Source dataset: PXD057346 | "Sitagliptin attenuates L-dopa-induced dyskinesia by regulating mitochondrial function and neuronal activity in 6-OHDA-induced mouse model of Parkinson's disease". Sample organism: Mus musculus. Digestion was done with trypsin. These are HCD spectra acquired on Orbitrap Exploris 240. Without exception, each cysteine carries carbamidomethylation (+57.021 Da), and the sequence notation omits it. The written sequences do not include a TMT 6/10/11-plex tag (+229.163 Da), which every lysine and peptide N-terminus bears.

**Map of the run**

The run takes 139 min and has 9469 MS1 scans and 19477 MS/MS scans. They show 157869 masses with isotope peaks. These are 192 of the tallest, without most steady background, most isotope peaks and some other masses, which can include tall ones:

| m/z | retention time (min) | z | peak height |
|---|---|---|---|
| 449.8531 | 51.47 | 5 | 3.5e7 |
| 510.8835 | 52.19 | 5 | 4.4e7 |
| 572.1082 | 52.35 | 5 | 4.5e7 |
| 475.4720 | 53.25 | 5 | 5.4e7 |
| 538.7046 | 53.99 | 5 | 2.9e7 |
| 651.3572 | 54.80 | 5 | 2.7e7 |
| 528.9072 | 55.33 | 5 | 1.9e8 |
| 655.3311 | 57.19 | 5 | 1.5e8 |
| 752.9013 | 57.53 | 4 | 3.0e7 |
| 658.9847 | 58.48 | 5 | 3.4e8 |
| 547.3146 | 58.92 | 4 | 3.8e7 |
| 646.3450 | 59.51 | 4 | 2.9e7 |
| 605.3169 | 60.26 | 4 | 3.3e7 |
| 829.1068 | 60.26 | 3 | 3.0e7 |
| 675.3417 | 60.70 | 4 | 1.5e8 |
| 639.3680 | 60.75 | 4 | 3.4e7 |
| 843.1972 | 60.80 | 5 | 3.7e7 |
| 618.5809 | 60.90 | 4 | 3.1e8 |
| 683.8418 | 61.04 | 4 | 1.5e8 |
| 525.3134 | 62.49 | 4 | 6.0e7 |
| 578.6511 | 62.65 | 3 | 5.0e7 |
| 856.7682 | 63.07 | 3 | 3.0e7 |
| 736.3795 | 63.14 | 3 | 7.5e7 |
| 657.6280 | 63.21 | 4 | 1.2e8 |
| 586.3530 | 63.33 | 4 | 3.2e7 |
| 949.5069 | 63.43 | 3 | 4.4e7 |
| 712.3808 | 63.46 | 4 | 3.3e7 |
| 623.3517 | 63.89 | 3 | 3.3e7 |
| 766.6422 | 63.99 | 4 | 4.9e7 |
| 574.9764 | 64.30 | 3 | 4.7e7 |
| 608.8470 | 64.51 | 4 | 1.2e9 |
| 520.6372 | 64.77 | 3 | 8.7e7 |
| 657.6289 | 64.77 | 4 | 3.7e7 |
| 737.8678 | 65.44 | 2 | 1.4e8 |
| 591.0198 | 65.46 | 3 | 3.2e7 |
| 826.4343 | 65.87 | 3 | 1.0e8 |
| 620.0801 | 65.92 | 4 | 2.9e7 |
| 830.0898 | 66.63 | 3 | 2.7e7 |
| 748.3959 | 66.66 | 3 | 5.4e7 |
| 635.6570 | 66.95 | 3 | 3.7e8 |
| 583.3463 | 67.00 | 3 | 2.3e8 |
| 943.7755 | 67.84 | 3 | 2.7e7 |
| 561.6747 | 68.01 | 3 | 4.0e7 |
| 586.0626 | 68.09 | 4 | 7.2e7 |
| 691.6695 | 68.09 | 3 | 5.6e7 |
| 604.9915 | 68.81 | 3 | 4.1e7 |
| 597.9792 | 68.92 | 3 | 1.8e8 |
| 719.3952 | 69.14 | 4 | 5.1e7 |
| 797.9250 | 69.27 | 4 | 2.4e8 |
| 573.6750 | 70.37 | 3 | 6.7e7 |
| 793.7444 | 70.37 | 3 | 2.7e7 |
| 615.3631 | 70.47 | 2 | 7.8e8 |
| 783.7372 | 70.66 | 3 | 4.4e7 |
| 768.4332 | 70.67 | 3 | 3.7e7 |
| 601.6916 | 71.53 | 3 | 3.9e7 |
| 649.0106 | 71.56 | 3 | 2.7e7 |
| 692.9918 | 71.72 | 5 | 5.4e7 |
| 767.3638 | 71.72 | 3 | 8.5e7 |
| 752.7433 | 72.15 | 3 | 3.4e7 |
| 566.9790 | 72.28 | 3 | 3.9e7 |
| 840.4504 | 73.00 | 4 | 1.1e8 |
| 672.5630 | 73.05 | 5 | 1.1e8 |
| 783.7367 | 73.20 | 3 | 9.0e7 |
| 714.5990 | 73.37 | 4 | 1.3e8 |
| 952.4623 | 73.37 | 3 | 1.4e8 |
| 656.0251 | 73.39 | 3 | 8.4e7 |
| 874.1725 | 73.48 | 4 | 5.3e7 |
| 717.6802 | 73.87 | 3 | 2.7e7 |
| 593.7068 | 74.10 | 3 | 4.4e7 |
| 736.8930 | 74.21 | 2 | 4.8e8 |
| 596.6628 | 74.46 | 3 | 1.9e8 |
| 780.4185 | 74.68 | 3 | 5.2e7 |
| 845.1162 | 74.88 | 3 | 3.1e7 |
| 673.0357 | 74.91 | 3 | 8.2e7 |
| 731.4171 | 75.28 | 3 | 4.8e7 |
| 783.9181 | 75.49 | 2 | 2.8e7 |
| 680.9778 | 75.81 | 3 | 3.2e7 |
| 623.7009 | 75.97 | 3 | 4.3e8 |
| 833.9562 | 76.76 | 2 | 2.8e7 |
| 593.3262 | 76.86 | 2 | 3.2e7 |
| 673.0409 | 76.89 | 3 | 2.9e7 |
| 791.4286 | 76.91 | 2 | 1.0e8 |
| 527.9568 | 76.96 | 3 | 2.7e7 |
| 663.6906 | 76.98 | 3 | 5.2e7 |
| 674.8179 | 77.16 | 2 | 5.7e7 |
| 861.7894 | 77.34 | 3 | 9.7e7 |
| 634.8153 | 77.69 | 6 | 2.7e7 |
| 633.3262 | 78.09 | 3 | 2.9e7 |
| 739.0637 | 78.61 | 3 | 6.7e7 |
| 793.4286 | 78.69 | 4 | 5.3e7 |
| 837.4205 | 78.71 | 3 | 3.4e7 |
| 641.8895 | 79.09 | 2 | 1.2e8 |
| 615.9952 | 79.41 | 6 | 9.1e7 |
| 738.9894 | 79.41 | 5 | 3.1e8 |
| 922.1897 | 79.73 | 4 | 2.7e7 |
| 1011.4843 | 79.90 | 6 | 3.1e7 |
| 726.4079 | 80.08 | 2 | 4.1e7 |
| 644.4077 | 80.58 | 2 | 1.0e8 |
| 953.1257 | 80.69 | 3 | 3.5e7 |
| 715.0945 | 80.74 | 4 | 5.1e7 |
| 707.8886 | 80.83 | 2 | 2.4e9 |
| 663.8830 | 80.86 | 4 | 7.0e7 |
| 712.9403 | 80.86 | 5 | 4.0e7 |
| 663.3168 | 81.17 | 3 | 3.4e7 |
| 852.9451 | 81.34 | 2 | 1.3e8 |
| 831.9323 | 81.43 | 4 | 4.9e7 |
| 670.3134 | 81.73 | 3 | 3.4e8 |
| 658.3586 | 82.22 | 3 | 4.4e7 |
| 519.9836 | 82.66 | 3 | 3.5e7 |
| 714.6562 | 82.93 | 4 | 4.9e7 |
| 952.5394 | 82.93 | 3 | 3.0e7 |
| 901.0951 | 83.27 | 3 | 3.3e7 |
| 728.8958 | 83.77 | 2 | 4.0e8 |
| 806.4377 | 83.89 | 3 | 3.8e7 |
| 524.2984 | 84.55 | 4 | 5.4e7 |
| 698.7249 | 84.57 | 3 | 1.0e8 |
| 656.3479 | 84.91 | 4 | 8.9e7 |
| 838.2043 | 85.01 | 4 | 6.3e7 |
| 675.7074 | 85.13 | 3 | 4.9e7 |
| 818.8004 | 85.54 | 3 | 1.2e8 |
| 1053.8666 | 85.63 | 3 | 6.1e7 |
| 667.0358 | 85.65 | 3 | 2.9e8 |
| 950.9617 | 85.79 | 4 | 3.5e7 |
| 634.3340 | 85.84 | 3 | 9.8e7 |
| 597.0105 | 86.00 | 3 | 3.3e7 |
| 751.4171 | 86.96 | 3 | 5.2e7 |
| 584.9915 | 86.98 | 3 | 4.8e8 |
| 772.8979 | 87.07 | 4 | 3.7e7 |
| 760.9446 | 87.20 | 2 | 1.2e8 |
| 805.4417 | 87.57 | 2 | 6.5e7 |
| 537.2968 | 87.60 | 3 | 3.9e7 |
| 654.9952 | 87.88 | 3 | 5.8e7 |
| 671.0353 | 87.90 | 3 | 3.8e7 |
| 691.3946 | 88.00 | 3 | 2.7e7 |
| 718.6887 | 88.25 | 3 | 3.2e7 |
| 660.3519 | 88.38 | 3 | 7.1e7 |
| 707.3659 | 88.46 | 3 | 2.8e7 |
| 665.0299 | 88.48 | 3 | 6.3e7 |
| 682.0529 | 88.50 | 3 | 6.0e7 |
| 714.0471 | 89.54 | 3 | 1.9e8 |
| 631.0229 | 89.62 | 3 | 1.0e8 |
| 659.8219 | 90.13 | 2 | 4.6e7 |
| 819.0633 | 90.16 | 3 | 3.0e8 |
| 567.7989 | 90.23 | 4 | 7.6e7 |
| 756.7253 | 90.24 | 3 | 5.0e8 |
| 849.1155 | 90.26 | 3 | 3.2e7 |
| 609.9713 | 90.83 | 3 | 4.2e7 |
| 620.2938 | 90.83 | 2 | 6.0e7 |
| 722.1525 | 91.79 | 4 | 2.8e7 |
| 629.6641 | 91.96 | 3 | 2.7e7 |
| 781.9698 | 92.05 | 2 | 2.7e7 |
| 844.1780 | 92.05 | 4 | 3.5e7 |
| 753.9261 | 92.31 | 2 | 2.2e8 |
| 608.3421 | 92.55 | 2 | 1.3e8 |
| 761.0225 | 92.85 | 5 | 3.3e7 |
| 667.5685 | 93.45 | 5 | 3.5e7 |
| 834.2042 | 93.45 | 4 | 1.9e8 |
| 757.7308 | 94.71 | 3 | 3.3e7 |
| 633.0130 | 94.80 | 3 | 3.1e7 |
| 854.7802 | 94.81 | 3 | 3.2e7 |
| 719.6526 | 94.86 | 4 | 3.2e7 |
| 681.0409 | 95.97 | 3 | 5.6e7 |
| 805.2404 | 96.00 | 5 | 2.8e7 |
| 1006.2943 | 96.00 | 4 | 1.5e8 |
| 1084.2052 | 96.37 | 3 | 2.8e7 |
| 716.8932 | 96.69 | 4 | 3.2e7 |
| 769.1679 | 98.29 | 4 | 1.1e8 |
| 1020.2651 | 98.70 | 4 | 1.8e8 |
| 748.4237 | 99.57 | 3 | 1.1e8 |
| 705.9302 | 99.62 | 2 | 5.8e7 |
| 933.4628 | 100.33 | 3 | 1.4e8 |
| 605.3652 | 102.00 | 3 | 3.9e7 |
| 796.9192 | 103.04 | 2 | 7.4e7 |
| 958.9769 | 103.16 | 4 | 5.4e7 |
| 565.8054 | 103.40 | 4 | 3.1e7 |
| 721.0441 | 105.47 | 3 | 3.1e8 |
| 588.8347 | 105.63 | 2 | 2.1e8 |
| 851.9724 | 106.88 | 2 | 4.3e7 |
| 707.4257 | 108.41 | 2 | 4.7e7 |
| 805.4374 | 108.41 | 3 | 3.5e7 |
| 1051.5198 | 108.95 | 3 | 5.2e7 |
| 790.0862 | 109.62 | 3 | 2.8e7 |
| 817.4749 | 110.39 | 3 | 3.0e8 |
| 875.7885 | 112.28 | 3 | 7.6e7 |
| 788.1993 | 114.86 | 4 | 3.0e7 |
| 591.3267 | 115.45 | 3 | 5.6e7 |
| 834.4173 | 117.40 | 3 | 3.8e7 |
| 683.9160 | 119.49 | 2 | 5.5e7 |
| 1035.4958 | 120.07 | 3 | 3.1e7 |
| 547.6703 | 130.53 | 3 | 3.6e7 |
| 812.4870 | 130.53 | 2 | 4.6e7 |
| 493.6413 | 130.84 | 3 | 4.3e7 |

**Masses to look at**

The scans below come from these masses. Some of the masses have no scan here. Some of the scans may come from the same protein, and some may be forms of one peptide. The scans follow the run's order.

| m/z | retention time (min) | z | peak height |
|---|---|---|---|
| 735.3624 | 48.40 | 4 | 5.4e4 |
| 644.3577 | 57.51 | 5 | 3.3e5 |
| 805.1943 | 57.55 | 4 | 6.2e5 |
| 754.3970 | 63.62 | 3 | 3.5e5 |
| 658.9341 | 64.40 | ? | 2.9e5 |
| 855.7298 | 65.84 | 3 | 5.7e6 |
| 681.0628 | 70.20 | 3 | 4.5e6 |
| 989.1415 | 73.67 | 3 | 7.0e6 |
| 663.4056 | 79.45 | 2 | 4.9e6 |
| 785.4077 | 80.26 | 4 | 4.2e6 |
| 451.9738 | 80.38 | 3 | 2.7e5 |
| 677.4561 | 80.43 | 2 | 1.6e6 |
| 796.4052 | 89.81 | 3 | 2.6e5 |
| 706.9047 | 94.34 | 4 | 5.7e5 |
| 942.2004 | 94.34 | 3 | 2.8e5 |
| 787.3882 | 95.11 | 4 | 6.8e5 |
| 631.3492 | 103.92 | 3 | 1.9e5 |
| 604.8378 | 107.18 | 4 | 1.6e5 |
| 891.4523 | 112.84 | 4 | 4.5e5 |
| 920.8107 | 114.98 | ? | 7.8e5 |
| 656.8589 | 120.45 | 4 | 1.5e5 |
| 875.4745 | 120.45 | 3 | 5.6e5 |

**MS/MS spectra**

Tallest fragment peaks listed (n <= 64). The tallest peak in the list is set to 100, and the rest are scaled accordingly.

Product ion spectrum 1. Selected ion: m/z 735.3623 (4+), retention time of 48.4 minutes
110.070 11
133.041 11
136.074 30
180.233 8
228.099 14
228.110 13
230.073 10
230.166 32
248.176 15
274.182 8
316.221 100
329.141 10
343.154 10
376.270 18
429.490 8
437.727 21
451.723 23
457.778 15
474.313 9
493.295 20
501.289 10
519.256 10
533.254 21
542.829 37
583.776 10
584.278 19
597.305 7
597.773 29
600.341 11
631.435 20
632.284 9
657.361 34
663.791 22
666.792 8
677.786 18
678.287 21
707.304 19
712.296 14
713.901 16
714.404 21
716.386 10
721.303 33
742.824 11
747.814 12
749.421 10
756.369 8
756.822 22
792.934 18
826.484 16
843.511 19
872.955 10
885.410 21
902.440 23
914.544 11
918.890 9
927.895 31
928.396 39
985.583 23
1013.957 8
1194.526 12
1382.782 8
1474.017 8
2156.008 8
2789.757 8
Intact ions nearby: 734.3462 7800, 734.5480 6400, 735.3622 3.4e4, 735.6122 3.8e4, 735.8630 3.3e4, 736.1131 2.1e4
Putative peptide: RDQSGEYECSALNDVAAPDVRK - 0.99
Protein: Opioid binding protein/cell adhesion molecule-like (Opcml, G5E8G3)
Ions assigned: 133.041 (immonium C(cam)) | 136.074 (immonium Y) | 230.073 (internal ND) | 230.166 (cleaved tag) | 316.221 (y3 2+) | 329.141 (internal NDV) | 343.154 (internal LND) | 376.270 (y1) | 451.723 (b6 2+) | 457.778 (y6 2+) | 493.295 (y7 2+) | 501.289 (b2) | 533.254 (b7 2+) | 542.829 (y8 2+) | 597.773 (b8 2+) | 600.341 (y9 2+) | 631.435 (y3) | 657.361 (y10 2+) | 677.786 (b9 2+) | 678.287 (b9 2+ M+1) | 712.296 (b10-H2O 2+) | 713.901 (y11 2+) | 714.404 (y11 2+ M+1) | 721.303 (b10 2+) | 747.814 (b11-H2O 2+) | 749.421 (y12 2+) | 756.369 (b5-NH3) | 756.822 (b11 2+) | 792.934 (y13 2+) | 826.484 (y5-NH3) | 843.511 (y5) | 872.955 (y14 2+) | 885.410 (b6-NH3) | 902.440 (b6) | 914.544 (y6) | 918.890 (b14-H2O 2+) | 927.895 (b14 2+) | 928.396 (b14 2+ M+1) | 985.583 (y7)

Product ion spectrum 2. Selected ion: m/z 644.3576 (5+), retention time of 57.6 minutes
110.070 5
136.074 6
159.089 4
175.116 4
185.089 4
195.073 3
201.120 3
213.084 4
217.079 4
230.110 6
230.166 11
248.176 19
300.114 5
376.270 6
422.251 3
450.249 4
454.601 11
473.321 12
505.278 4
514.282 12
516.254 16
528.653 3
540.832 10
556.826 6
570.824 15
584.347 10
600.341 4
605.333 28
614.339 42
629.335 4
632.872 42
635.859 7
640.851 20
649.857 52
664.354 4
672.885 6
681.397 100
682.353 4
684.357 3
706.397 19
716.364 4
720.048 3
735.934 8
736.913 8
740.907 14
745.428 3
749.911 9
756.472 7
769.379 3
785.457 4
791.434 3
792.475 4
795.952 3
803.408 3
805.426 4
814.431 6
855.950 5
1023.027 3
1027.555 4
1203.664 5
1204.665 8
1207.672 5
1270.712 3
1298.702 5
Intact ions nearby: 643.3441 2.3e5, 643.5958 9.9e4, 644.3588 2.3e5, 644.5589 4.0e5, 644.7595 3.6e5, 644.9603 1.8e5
Putative peptide: RLQESPSLSALSETQPPSPARPSVPK - 0.99
Protein: Striated muscle-specific serine/threonine-protein kinase (Speg, Q62407)
Ions assigned: 185.089 (internal SP) | 201.120 (internal SL) | 217.079 (internal ES) | 230.110 (internal TQ) | 230.166 (cleaved tag) | 376.270 (y1) | 422.251 (y10 3+) | 454.601 (y11 3+) | 473.321 (y2) | 505.278 (b7-H2O 2+) | 514.282 (b7 2+) | 540.832 (y8 2+) | 570.824 (b8 2+) | 584.347 (y9 2+) | 605.333 (b9-H2O 2+) | 614.339 (b9 2+) | 632.872 (y10 2+) | 640.851 (b10-H2O 2+) | 649.857 (b10 2+) | 672.885 (y11-NH3 2+) | 681.397 (y11 2+) | 706.397 (b11 2+) | 736.913 (y12-NH3 2+) | 740.907 (b12-H2O 2+) | 745.428 (y12 2+) | 749.911 (b12 2+) | 756.472 (y5) | 795.952 (y13 2+) | 805.426 (b13-H2O 2+) | 814.431 (b13 2+) | 855.950 (b14-H2O 2+) | 1027.555 (b7) | 1270.712 (a10) | 1298.702 (b10)

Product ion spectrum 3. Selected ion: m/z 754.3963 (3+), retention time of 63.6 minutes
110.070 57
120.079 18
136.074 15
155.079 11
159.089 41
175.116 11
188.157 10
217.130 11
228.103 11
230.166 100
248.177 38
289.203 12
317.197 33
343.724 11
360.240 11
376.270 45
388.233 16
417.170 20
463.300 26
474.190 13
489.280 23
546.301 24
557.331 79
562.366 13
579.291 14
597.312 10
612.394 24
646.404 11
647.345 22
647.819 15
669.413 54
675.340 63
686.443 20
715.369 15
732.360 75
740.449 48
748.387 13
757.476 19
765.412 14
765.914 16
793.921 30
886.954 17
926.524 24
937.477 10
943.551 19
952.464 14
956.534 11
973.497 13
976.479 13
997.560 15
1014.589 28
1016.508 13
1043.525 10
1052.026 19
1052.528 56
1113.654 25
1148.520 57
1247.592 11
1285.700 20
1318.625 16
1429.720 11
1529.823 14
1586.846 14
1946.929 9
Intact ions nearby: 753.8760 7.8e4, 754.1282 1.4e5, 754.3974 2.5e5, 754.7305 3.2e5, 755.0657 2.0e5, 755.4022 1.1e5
Putative peptide: SATGEGPFGDVAWAGPRK - 0.99
Protein: Isoform 12 of Potassium voltage-gated channel subfamily KQT member 2 (Kcnq2, Q9Z351-12) (or a close relative)
Ions assigned: 120.079 (immonium F) | 155.079 (internal GP) | 159.089 (immonium W) | 230.166 (cleaved tag) | 289.203 (a1) | 317.197 (b1) | 343.724 (y4 2+) | 360.240 (a2) | 376.270 (y1) | 388.233 (b2) | 417.170 (internal PFGD) | 489.280 (b3) | 546.301 (b4) | 557.331 (y8 2+) | 612.394 (y3-NH3) | 647.345 (a5) | 669.413 (y4-NH3) | 675.340 (b5) | 686.443 (y4) | 732.360 (b6) | 740.449 (y5-NH3) | 748.387 (p-H2O 3+) | 757.476 (y5) | 765.412 (y12 2+) | 765.914 (y12 2+ M+1) | 793.921 (y13 2+) | 886.954 (y15 2+) | 926.524 (y6-NH3) | 937.477 (y16 2+) | 943.551 (y6) | 976.479 (b8) | 997.560 (y7-NH3) | 1014.589 (y7) | 1113.654 (y8) | 1148.520 (b10) | 1247.592 (b11) | 1285.700 (y10) | 1318.625 (b12) | 1529.823 (y12) | 1586.846 (y13)

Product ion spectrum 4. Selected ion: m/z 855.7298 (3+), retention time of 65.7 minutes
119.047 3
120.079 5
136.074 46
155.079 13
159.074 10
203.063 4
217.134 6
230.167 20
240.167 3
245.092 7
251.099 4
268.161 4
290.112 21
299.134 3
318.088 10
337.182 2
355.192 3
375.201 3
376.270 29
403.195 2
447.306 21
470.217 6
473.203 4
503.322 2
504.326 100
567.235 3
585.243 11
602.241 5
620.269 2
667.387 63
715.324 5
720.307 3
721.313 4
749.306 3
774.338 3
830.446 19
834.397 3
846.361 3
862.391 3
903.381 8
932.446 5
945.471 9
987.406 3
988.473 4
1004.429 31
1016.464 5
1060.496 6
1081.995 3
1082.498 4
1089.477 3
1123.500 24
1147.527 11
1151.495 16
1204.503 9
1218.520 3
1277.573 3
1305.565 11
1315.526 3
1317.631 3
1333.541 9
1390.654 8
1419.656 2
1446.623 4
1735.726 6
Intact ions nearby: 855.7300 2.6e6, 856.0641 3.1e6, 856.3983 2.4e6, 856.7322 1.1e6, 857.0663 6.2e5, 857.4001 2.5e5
Putative peptide: unassigned

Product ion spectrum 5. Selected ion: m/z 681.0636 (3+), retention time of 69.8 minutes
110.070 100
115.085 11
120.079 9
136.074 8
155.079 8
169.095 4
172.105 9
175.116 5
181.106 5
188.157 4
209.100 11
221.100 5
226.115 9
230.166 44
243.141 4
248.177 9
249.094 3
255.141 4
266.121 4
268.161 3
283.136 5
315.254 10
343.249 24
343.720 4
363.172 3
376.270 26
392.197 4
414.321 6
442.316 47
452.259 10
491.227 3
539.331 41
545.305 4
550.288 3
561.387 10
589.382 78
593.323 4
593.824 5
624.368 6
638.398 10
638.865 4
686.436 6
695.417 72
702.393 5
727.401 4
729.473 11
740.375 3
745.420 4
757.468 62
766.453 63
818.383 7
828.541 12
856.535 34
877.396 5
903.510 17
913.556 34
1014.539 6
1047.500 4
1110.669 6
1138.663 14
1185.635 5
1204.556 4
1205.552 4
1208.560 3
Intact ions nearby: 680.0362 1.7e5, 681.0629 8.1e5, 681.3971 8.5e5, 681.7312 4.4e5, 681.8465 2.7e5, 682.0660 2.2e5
Putative peptide: LVFPAVGPQHAGVYK - 0.99
Protein: Striated muscle-specific serine/threonine-protein kinase (Speg, Q62407)
Ions assigned: 110.070 (immonium H) | 120.079 (immonium F) | 136.074 (immonium Y) | 155.079 (internal GP) | 169.095 (internal PA) | 181.106 (internal HA-CO) | 209.100 (internal HA) | 226.115 (internal PQ) | 230.166 (cleaved tag) | 266.121 (internal QH) | 268.161 (internal PAV) | 283.136 (internal GPQ) | 315.254 (a1) | 343.249 (b1) | 363.172 (internal PQH) | 376.270 (y1) | 414.321 (a2) | 442.316 (b2) | 452.259 (y6 2+) | 491.227 (internal PQHAG) | 539.331 (y2) | 550.288 (internal PAVGPQ) | 561.387 (a3) | 589.382 (b3) | 593.323 (y9 2+) | 593.824 (y9 2+ M+1) | 638.398 (y3) | 686.436 (b4) | 695.417 (y4) | 702.393 (b12 2+) | 729.473 (a5) | 757.468 (b5) | 766.453 (y5) | 828.541 (a6) | 856.535 (b6) | 903.510 (y6) | 913.556 (b7) | 1014.539 (y7-NH3) | 1110.669 (a9) | 1138.663 (b9) | 1185.635 (y9)

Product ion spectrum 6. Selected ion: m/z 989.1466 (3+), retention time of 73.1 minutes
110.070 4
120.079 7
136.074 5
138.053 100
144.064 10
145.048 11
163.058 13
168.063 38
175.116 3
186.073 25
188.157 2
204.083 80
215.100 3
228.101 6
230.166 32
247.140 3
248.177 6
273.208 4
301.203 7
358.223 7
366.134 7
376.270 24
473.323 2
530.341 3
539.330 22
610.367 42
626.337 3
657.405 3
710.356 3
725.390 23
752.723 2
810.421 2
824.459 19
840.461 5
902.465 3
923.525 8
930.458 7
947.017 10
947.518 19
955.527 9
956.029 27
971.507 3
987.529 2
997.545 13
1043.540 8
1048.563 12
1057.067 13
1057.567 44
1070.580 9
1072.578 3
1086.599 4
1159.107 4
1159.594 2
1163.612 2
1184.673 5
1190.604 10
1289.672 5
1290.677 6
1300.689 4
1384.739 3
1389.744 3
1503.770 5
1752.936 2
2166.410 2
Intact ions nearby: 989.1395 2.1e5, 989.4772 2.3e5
Putative peptide: AGPNGTLFVVDAYK, glycosylated (about 1054 Da of glycan, composition uncertain), taking the precursor as the M+1 isotope peak - 0.90
Protein: Adipocyte plasma membrane-associated protein (Apmap, Q9D7N9)
Ions assigned: 120.079 (immonium F) | 136.074 (immonium Y) | 138.053 (HexNAc fragment oxonium) | 144.064 (HexNAc fragment oxonium) | 168.063 (HexNAc-2H2O oxonium) | 186.073 (HexNAc-H2O oxonium) | 204.083 (HexNAc oxonium) | 215.100 (internal VD) | 230.166 (cleaved tag) | 247.140 (internal FV) | 273.208 (a1) | 301.203 (b1) | 358.223 (b2) | 366.134 (HexHexNAc oxonium) | 376.270 (y1) | 539.330 (y2) | 610.367 (y3) | 626.337 (b5) | 710.356 (b6-NH3) | 725.390 (y4) | 824.459 (y5) | 840.461 (b7) | 923.525 (y6) | 955.527 (Y0 2+) | 987.529 (b8) | 1057.067 (Y1 2+) | 1086.599 (b9) | 1300.689 (b11)

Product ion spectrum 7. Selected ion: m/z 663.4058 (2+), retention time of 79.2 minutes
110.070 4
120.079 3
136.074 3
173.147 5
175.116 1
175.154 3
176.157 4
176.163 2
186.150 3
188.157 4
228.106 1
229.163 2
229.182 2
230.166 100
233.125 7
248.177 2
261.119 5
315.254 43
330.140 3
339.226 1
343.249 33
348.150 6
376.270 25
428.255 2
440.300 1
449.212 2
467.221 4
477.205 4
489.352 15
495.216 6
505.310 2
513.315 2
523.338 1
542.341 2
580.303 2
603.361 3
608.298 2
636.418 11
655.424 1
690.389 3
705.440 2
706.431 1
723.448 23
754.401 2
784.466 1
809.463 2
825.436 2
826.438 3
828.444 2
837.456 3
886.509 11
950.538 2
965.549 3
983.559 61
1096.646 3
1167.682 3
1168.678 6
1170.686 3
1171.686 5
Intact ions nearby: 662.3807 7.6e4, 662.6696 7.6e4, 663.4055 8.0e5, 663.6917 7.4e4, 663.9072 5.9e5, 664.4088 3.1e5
Putative peptide: IPYSFIK - 0.99
Protein: Palmitoyl-protein thioesterase ABHD10, mitochondrial (Abhd10, Q6PE15)
Ions assigned: 120.079 (immonium F) | 136.074 (immonium Y) | 230.166 (cleaved tag) | 233.125 (internal PY-CO) | 261.119 (internal PY) | 315.254 (a1) | 330.140 (internal PYS-H2O) | 343.249 (b1) | 348.150 (internal PYS) | 376.270 (y1) | 440.300 (b2) | 489.352 (y2) | 495.216 (internal PYSF) | 603.361 (b3) | 608.298 (internal PYSFI) | 636.418 (y3) | 690.389 (b4) | 705.440 (y4-H2O) | 723.448 (y4) | 809.463 (a5) | 837.456 (b5) | 886.509 (y5) | 950.538 (b6) | 965.549 (y6-H2O) | 983.559 (y6)

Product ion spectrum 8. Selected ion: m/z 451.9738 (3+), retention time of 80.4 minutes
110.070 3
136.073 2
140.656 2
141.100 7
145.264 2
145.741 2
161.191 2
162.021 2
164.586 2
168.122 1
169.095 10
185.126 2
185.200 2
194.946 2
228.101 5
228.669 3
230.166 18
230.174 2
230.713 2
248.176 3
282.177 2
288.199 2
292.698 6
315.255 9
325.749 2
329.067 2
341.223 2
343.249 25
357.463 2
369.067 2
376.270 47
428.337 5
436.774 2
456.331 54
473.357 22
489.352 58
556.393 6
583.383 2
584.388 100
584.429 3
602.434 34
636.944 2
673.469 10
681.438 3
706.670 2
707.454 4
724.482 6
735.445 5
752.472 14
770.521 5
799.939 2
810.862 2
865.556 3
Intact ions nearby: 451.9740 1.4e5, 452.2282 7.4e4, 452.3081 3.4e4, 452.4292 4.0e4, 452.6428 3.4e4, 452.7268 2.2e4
Putative peptide: LLQPALLK - 0.95; alternatively ILQPAIIK - 0.05
Protein: Striated muscle-specific serine/threonine-protein kinase (Speg, Q62407) (or a close relative)
Ions assigned, taking the likeliest candidate: 141.100 (internal PA-CO) | 169.095 (internal PA) | 185.126 (internal AL) | 230.166 (cleaved tag) | 282.177 (internal PAL) | 315.255 (a1) | 343.249 (b1) | 376.270 (y1) | 428.337 (a2) | 456.331 (b2) | 489.352 (y2) | 556.393 (a3) | 584.388 (b3) | 602.434 (y3) | 673.469 (y4) | 681.438 (b4) | 724.482 (a5) | 735.445 (b5-NH3) | 752.472 (b5) | 770.521 (y5) | 865.556 (b6)

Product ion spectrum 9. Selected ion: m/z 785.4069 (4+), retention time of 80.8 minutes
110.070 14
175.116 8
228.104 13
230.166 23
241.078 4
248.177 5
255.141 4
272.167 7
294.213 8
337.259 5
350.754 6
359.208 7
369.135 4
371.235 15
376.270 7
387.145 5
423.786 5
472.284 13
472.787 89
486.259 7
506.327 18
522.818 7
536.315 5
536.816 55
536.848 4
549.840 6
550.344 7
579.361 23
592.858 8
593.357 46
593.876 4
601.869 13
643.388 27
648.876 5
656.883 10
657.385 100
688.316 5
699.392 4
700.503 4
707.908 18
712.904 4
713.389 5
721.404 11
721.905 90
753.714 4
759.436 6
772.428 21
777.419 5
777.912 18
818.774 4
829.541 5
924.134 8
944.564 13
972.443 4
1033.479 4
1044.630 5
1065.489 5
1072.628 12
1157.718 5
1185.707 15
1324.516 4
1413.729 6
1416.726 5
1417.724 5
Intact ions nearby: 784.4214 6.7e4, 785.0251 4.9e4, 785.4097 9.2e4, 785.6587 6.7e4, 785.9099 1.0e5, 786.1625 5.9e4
Putative peptide: KLPVDSVFNKFEDEDSDDVPR - 0.90
Protein: RNA-binding protein 25 (Rbm25, B2RY56)
Ions assigned: 175.116 (y1) | 230.166 (cleaved tag) | 255.141 (y2-NH3) | 272.167 (y2) | 294.213 (b1 2+) | 350.754 (b2 2+) | 371.235 (y3) | 486.259 (y4) | 506.327 (b5 2+) | 549.840 (b6 2+) | 550.344 (b6 2+ M+1) | 688.316 (y6) | 700.503 (b2)

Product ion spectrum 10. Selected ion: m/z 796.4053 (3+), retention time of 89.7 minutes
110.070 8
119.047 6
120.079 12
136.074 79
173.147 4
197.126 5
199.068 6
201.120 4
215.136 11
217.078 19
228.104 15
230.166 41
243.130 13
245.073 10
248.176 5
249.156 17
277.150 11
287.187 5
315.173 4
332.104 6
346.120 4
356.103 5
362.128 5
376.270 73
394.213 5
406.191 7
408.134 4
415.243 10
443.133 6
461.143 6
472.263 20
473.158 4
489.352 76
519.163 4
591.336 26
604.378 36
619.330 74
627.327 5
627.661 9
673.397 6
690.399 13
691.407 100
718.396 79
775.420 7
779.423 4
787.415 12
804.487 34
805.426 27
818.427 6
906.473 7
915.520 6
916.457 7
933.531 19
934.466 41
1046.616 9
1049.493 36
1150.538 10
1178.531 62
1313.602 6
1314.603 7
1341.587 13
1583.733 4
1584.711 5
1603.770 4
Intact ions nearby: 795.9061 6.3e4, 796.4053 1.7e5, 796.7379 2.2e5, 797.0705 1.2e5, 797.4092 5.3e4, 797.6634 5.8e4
Putative peptide: GQGFVSEDEYLEISDIK - 0.99
Protein: Opioid binding protein/cell adhesion molecule-like (Opcml, G5E8G3)
Ions assigned: 120.079 (immonium F) | 136.074 (immonium Y) | 199.068 (internal SE-H2O) | 201.120 (internal IS) | 215.136 (internal LE-CO) | 217.078 (internal SE) | 230.166 (cleaved tag) | 243.130 (internal LE) | 245.073 (internal ED) | 249.156 (internal YL-CO) | 277.150 (internal YL) | 287.187 (b1) | 332.104 (internal SED) | 376.270 (y1) | 406.191 (internal EYL) | 408.134 (internal DEY) | 415.243 (b2) | 461.143 (internal SEDE) | 472.263 (b3) | 489.352 (y2) | 591.336 (a4) | 604.378 (y3) | 619.330 (b4) | 673.397 (y4-H2O) | 690.399 (a5) | 691.407 (y4) | 718.396 (b5) | 787.415 (b6-H2O) | 804.487 (y5) | 805.426 (b6) | 906.473 (a7) | 915.520 (y6-H2O) | 916.457 (b7-H2O) | 933.531 (y6) | 934.466 (b7) | 1046.616 (y7) | 1049.493 (b8) | 1150.538 (a9) | 1178.531 (b9) | 1313.602 (a10) | 1314.603 (a10 M+1) | 1341.587 (b10)

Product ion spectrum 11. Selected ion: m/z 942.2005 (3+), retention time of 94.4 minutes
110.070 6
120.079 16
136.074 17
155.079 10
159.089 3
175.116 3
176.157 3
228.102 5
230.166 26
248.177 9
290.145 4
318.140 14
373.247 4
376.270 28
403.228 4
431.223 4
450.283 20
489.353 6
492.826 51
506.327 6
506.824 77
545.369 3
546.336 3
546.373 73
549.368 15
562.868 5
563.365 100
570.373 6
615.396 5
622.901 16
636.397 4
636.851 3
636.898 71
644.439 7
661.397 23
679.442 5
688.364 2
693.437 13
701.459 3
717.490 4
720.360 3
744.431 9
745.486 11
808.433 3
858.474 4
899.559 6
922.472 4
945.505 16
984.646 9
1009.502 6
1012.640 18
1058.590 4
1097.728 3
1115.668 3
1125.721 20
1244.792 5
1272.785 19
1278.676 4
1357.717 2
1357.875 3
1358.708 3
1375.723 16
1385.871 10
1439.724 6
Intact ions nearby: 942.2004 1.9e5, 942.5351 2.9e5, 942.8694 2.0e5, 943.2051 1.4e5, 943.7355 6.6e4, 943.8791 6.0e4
Putative peptide: GKTPGIIFIPGYLSNM[Oxidation]N[Deamidated]GIK - 0.99
Protein: Palmitoyl-protein thioesterase ABHD10, mitochondrial (Abhd10, Q6PE15)
Ions assigned: 120.079 (immonium F) | 136.074 (immonium Y) | 155.079 (internal PG) | 230.166 (cleaved tag) | 318.140 (internal PGY) | 373.247 (b3 2+) | 376.270 (y1) | 431.223 (internal IPGY) | 450.283 (b5 2+) | 489.353 (y2) | 506.824 (b6 2+) | 546.373 (y3) | 563.365 (b7 2+) | 636.898 (b8 2+) | 644.439 (b2) | 661.397 (y4) | 688.364 (y11-CH4SO 2+) | 693.437 (b9 2+) | 717.490 (a3) | 720.360 (y11 2+) | 744.431 (y5-CH4SO) | 745.486 (b3) | 808.433 (y5) | 858.474 (y6-CH4SO) | 899.559 (b5) | 922.472 (y6) | 945.505 (y7-CH4SO) | 984.646 (a6) | 1009.502 (y7) | 1012.640 (b6) | 1058.590 (y8-CH4SO) | 1097.728 (a7) | 1125.721 (b7) | 1244.792 (a8) | 1272.785 (b8) | 1278.676 (y10-CH4SO) | 1357.875 (a9) | 1375.723 (y11-CH4SO) | 1385.871 (b9) | 1439.724 (y11)

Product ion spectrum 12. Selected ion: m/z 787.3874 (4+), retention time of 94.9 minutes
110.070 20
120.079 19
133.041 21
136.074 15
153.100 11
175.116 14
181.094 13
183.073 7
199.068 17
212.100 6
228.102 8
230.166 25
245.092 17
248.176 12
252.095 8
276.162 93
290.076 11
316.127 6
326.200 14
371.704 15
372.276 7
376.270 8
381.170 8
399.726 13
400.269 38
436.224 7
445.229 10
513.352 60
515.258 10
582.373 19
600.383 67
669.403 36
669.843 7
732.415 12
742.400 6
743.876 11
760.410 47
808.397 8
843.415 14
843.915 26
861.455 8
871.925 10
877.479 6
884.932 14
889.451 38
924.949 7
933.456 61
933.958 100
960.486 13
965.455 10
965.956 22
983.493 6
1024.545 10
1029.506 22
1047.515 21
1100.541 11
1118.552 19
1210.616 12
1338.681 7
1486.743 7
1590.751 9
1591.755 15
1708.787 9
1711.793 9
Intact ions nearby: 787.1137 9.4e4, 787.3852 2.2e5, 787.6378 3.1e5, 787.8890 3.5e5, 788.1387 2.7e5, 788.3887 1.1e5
Putative peptide: GILSCEASAVPM[Oxidation]AEFQWFKEDTR - 0.99
Protein: Opioid binding protein/cell adhesion molecule-like (Opcml, G5E8G3)
Ions assigned: 120.079 (immonium F) | 133.041 (immonium C(cam)) | 175.116 (y1) | 230.166 (cleaved tag) | 245.092 (internal PM[Oxidation]) | 276.162 (y2) | 290.076 (internal CE) | 316.127 (internal PM[Oxidation]A) | 372.276 (a2) | 400.269 (b2) | 513.352 (b3) | 582.373 (b4-H2O) | 600.383 (b4) | 669.843 (y8 2+) | 732.415 (a5) | 742.400 (b5-H2O) | 760.410 (b5) | 843.415 (y11 2+) | 843.915 (y11 2+ M+1) | 861.455 (a6) | 877.479 (y5) | 889.451 (b6) | 933.456 (y13-CH4SO 2+) | 933.958 (y13-CH4SO 2+ M+1) | 960.486 (b7) | 965.455 (y13 2+) | 965.956 (y13 2+ M+1) | 1024.545 (y6) | 1029.506 (b8-H2O) | 1047.515 (b8) | 1100.541 (b9-H2O) | 1118.552 (b9) | 1210.616 (y7) | 1338.681 (y8)

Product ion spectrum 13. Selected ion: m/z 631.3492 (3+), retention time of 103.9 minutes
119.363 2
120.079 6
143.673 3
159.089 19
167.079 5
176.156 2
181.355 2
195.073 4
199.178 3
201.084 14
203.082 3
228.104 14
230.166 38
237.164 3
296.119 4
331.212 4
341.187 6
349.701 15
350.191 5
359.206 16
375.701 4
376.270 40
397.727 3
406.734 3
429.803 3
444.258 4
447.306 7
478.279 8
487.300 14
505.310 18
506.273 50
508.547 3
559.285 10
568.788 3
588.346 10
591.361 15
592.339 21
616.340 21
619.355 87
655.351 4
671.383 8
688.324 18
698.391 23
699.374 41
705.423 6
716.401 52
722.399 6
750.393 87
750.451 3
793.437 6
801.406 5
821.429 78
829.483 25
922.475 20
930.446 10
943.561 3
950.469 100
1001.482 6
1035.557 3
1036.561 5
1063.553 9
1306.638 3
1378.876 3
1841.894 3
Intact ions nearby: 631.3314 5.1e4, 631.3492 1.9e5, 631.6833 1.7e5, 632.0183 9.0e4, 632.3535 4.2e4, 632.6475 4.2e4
Putative peptide: EFIMAELIQT[Dehydrated]EK - 0.60; alternatively EFIMAELLQT[Dehydrated]EK - 0.30
Protein: Kalirin (Kalrn, A2CG49) (or a close relative)
Ions assigned, taking the likeliest candidate: 120.079 (immonium F) | 201.084 (internal AE) | 203.082 (internal MA) | 230.166 (cleaved tag) | 331.212 (a1) | 349.701 (y4-H2O 2+) | 350.191 (y4-NH3 2+) | 359.206 (b1) | 376.270 (y1) | 406.734 (y5-NH3 2+) | 478.279 (a2) | 487.300 (y2-H2O) | 505.310 (y2) | 506.273 (b2) | 588.346 (y3) | 591.361 (a3) | 619.355 (b3) | 698.391 (y4-H2O) | 699.374 (y4-NH3) | 716.401 (y4) | 722.399 (a4) | 750.393 (b4) | 793.437 (a5) | 821.429 (b5) | 829.483 (y5) | 922.475 (a6) | 950.469 (b6) | 1035.557 (a7) | 1063.553 (b7)

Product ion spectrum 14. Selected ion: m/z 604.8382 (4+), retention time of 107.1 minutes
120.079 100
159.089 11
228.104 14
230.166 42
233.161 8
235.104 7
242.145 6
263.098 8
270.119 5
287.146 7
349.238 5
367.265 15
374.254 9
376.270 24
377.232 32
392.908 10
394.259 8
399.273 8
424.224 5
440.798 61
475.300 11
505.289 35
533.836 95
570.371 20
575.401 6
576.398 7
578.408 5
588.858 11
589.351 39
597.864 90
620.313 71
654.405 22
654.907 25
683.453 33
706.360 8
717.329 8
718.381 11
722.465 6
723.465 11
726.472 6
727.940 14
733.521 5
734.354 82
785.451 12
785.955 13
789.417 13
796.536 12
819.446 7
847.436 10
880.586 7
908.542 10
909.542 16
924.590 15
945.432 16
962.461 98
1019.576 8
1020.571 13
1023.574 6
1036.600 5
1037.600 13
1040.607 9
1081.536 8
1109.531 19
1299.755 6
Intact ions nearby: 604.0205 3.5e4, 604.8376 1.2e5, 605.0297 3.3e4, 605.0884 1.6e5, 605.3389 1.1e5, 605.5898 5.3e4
Putative peptide: FQDNLDFIQWFKK - 0.99
Protein: Microtubule-associated protein RP/EB family member 2 (Mapre2, Q8R001)
Ions assigned: 120.079 (immonium F) | 159.089 (immonium W) | 230.166 (cleaved tag) | 235.104 (internal DF-CO) | 242.145 (internal IQ) | 263.098 (internal DF) | 349.238 (a1) | 367.265 (y2 2+) | 376.270 (y1) | 377.232 (b1) | 440.798 (y3 2+) | 505.289 (b2) | 533.836 (y4 2+) | 589.351 (y5-NH3 2+) | 597.864 (y5 2+) | 620.313 (b3) | 654.405 (y6 2+) | 654.907 (y6 2+ M+1) | 706.360 (a4) | 717.329 (b4-NH3) | 727.940 (y7 2+) | 733.521 (y2) | 734.354 (b4) | 785.451 (y8 2+) | 785.955 (y8 2+ M+1) | 819.446 (a5) | 847.436 (b5) | 880.586 (y3) | 945.432 (b6-NH3) | 962.461 (b6) | 1081.536 (a7) | 1109.531 (b7)

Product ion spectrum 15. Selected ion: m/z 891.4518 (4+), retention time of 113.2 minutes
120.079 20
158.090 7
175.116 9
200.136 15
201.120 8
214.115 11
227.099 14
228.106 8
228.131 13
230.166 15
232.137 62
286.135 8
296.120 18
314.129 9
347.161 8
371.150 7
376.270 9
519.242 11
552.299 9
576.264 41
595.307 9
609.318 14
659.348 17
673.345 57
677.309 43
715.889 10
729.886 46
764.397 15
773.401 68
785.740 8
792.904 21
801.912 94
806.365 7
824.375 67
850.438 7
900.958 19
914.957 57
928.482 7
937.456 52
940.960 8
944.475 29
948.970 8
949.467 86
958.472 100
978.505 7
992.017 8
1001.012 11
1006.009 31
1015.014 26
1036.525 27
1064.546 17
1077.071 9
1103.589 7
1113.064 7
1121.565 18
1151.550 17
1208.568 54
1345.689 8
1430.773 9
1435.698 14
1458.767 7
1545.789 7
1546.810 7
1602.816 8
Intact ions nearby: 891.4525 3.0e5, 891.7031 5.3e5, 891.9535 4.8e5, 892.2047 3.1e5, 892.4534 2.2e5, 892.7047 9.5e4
Putative peptide: QAERLFENQLSGPESIVNIGDVLFTGTADGR - 0.98
Protein: Adipocyte plasma membrane-associated protein (Apmap, Q9D7N9)
Ions assigned: 120.079 (immonium F) | 158.090 (y1-NH3) | 175.116 (y1) | 200.136 (internal NI-CO) | 201.120 (internal LS) | 214.115 (internal VN) | 227.099 (internal PE) | 228.131 (internal NI) | 230.166 (cleaved tag) | 232.137 (y2) | 286.135 (internal IGD) | 296.120 (internal PES-H2O) | 314.129 (internal PES) | 347.161 (y3) | 371.150 (internal SGPE) | 519.242 (y5) | 552.299 (b7 2+) | 576.264 (y6) | 609.318 (b8 2+) | 673.345 (b9 2+) | 677.309 (y7) | 729.886 (b10 2+) | 764.397 (b11-H2O 2+) | 773.401 (b11 2+) | 792.904 (b12-H2O 2+) | 801.912 (b12 2+) | 806.365 (y8-H2O) | 824.375 (y8) | 850.438 (b13 2+) | 914.957 (b14 2+) | 937.456 (y9) | 949.467 (b15-H2O 2+) | 958.472 (b15 2+) | 1006.009 (b16-H2O 2+) | 1015.014 (b16 2+) | 1036.525 (y10) | 1064.546 (b17 2+) | 1103.589 (b7) | 1113.064 (b18-NH3 2+) | 1121.565 (b18 2+) | 1151.550 (y11) | 1208.568 (y12) | 1345.689 (b9) | 1430.773 (a10) | 1435.698 (y14) | 1458.767 (b10) | 1545.789 (b11) | 1602.816 (b12)

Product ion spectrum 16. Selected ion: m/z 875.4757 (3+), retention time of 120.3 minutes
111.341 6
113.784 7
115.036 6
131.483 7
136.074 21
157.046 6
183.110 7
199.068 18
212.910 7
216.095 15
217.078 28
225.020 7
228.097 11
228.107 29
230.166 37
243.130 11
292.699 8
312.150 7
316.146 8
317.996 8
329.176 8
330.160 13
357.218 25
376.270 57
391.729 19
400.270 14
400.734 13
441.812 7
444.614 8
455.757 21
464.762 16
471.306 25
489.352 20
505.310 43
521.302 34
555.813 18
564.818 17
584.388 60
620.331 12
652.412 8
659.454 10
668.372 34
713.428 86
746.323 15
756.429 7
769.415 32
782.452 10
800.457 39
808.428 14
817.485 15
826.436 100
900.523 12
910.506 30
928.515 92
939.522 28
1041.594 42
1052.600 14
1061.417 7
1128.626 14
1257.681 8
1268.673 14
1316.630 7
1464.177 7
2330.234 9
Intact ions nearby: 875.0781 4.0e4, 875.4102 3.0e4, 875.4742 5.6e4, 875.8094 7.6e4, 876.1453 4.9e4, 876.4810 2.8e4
Putative peptide: VAALESQISEVSELLGTYEK - 0.99
Protein: GRIP and coiled-coil domain-containing protein 1 (Gcc1, Q9D4H2)
Ions assigned: 136.074 (immonium Y) | 199.068 (internal ES-H2O) | 216.095 (internal SQ) | 217.078 (internal ES) | 230.166 (cleaved tag) | 243.130 (internal LE) | 312.150 (internal LES-H2O) | 316.146 (internal SEV) | 329.176 (internal SQI) | 330.160 (internal LES) | 376.270 (y1) | 400.270 (b2) | 471.306 (b3) | 505.310 (y2) | 584.388 (b4) | 668.372 (y3) | 713.428 (b5) | 769.415 (y4) | 782.452 (b6-H2O) | 800.457 (b6) | 808.428 (y5-H2O) | 826.436 (y5) | 900.523 (a7) | 910.506 (b7-H2O) | 928.515 (b7) | 939.522 (y6) | 1041.594 (b8) | 1052.600 (y7) | 1128.626 (b9) | 1257.681 (b10) | 1268.673 (y9)

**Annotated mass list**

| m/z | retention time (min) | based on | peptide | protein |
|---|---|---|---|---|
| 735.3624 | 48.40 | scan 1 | RDQSGEYECSALNDVAAPDVRK | Opcml |
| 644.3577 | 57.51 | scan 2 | RLQESPSLSALSETQPPSPARPSVPK | Speg |
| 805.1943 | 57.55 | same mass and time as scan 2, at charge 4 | RLQESPSLSALSETQPPSPARPSVPK | Speg |
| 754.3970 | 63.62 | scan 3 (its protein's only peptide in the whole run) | SATGEGPFGDVAWAGPRK | Kcnq2 (or a close relative) (rests on one peptide) |
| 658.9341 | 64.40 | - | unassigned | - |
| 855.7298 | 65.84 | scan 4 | unassigned | - |
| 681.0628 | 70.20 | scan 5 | LVFPAVGPQHAGVYK | Speg |
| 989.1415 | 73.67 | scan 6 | AGPNGTLFVVDAYK plus an N-glycan near 1054 Da; its composition is open, taking the precursor as the M+1 isotope peak | Apmap |
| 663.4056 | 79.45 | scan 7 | IPYSFIK | Abhd10 |
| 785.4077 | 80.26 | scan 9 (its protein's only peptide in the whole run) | KLPVDSVFNKFEDEDSDDVPR | Rbm25 (rests on one peptide) |
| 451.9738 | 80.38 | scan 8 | LLQPALLK | Speg (or a close relative) |
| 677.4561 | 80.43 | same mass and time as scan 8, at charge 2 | LLQPALLK | Speg (or a close relative) |
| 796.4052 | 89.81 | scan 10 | GQGFVSEDEYLEISDIK | Opcml |
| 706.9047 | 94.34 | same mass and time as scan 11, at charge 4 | GKTPGIIFIPGYLSNM[Oxidation]N[Deamidated]GIK | Abhd10 |
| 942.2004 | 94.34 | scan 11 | GKTPGIIFIPGYLSNM[Oxidation]N[Deamidated]GIK | Abhd10 |
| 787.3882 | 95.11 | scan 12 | GILSCEASAVPM[Oxidation]AEFQWFKEDTR | Opcml |
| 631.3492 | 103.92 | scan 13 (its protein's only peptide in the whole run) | EFIMAELIQT[Dehydrated]EK (I or L uncertain) | Kalrn (or a close relative) (rests on one peptide) |
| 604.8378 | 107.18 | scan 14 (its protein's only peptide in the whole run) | FQDNLDFIQWFKK | Mapre2 (rests on one peptide) |
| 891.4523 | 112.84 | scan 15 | QAERLFENQLSGPESIVNIGDVLFTGTADGR | Apmap |
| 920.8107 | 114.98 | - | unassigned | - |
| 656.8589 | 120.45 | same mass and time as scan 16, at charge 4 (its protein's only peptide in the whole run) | VAALESQISEVSELLGTYEK | Gcc1 (rests on one peptide) |
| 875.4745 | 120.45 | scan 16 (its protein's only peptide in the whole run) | VAALESQISEVSELLGTYEK | Gcc1 (rests on one peptide) |

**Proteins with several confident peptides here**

- Scans 1, 10 and 12: 3 peptides of Opioid binding protein/cell adhesion molecule-like (Opcml, G5E8G3). These scans cover residues 177-215 and 240-262 of its 345 residues.
- Scans 2, 5 and 8: 3 peptides of Striated muscle-specific serine/threonine-protein kinase (Speg, Q62407). These scans cover residues 1012-1019, 1250-1264 and 2165-2190 of its 3262 residues. 1 of the peptides could also come from a close relative.
- Scans 6 and 15: 2 peptides of Adipocyte plasma membrane-associated protein (Apmap, Q9D7N9). These scans cover residues 89-119 and 156-169 of its 415 residues.
- Scans 7 and 11: 2 peptides of Palmitoyl-protein thioesterase ABHD10, mitochondrial (Abhd10, Q6PE15). These scans cover residues 64-83 and 208-214 of its 297 residues.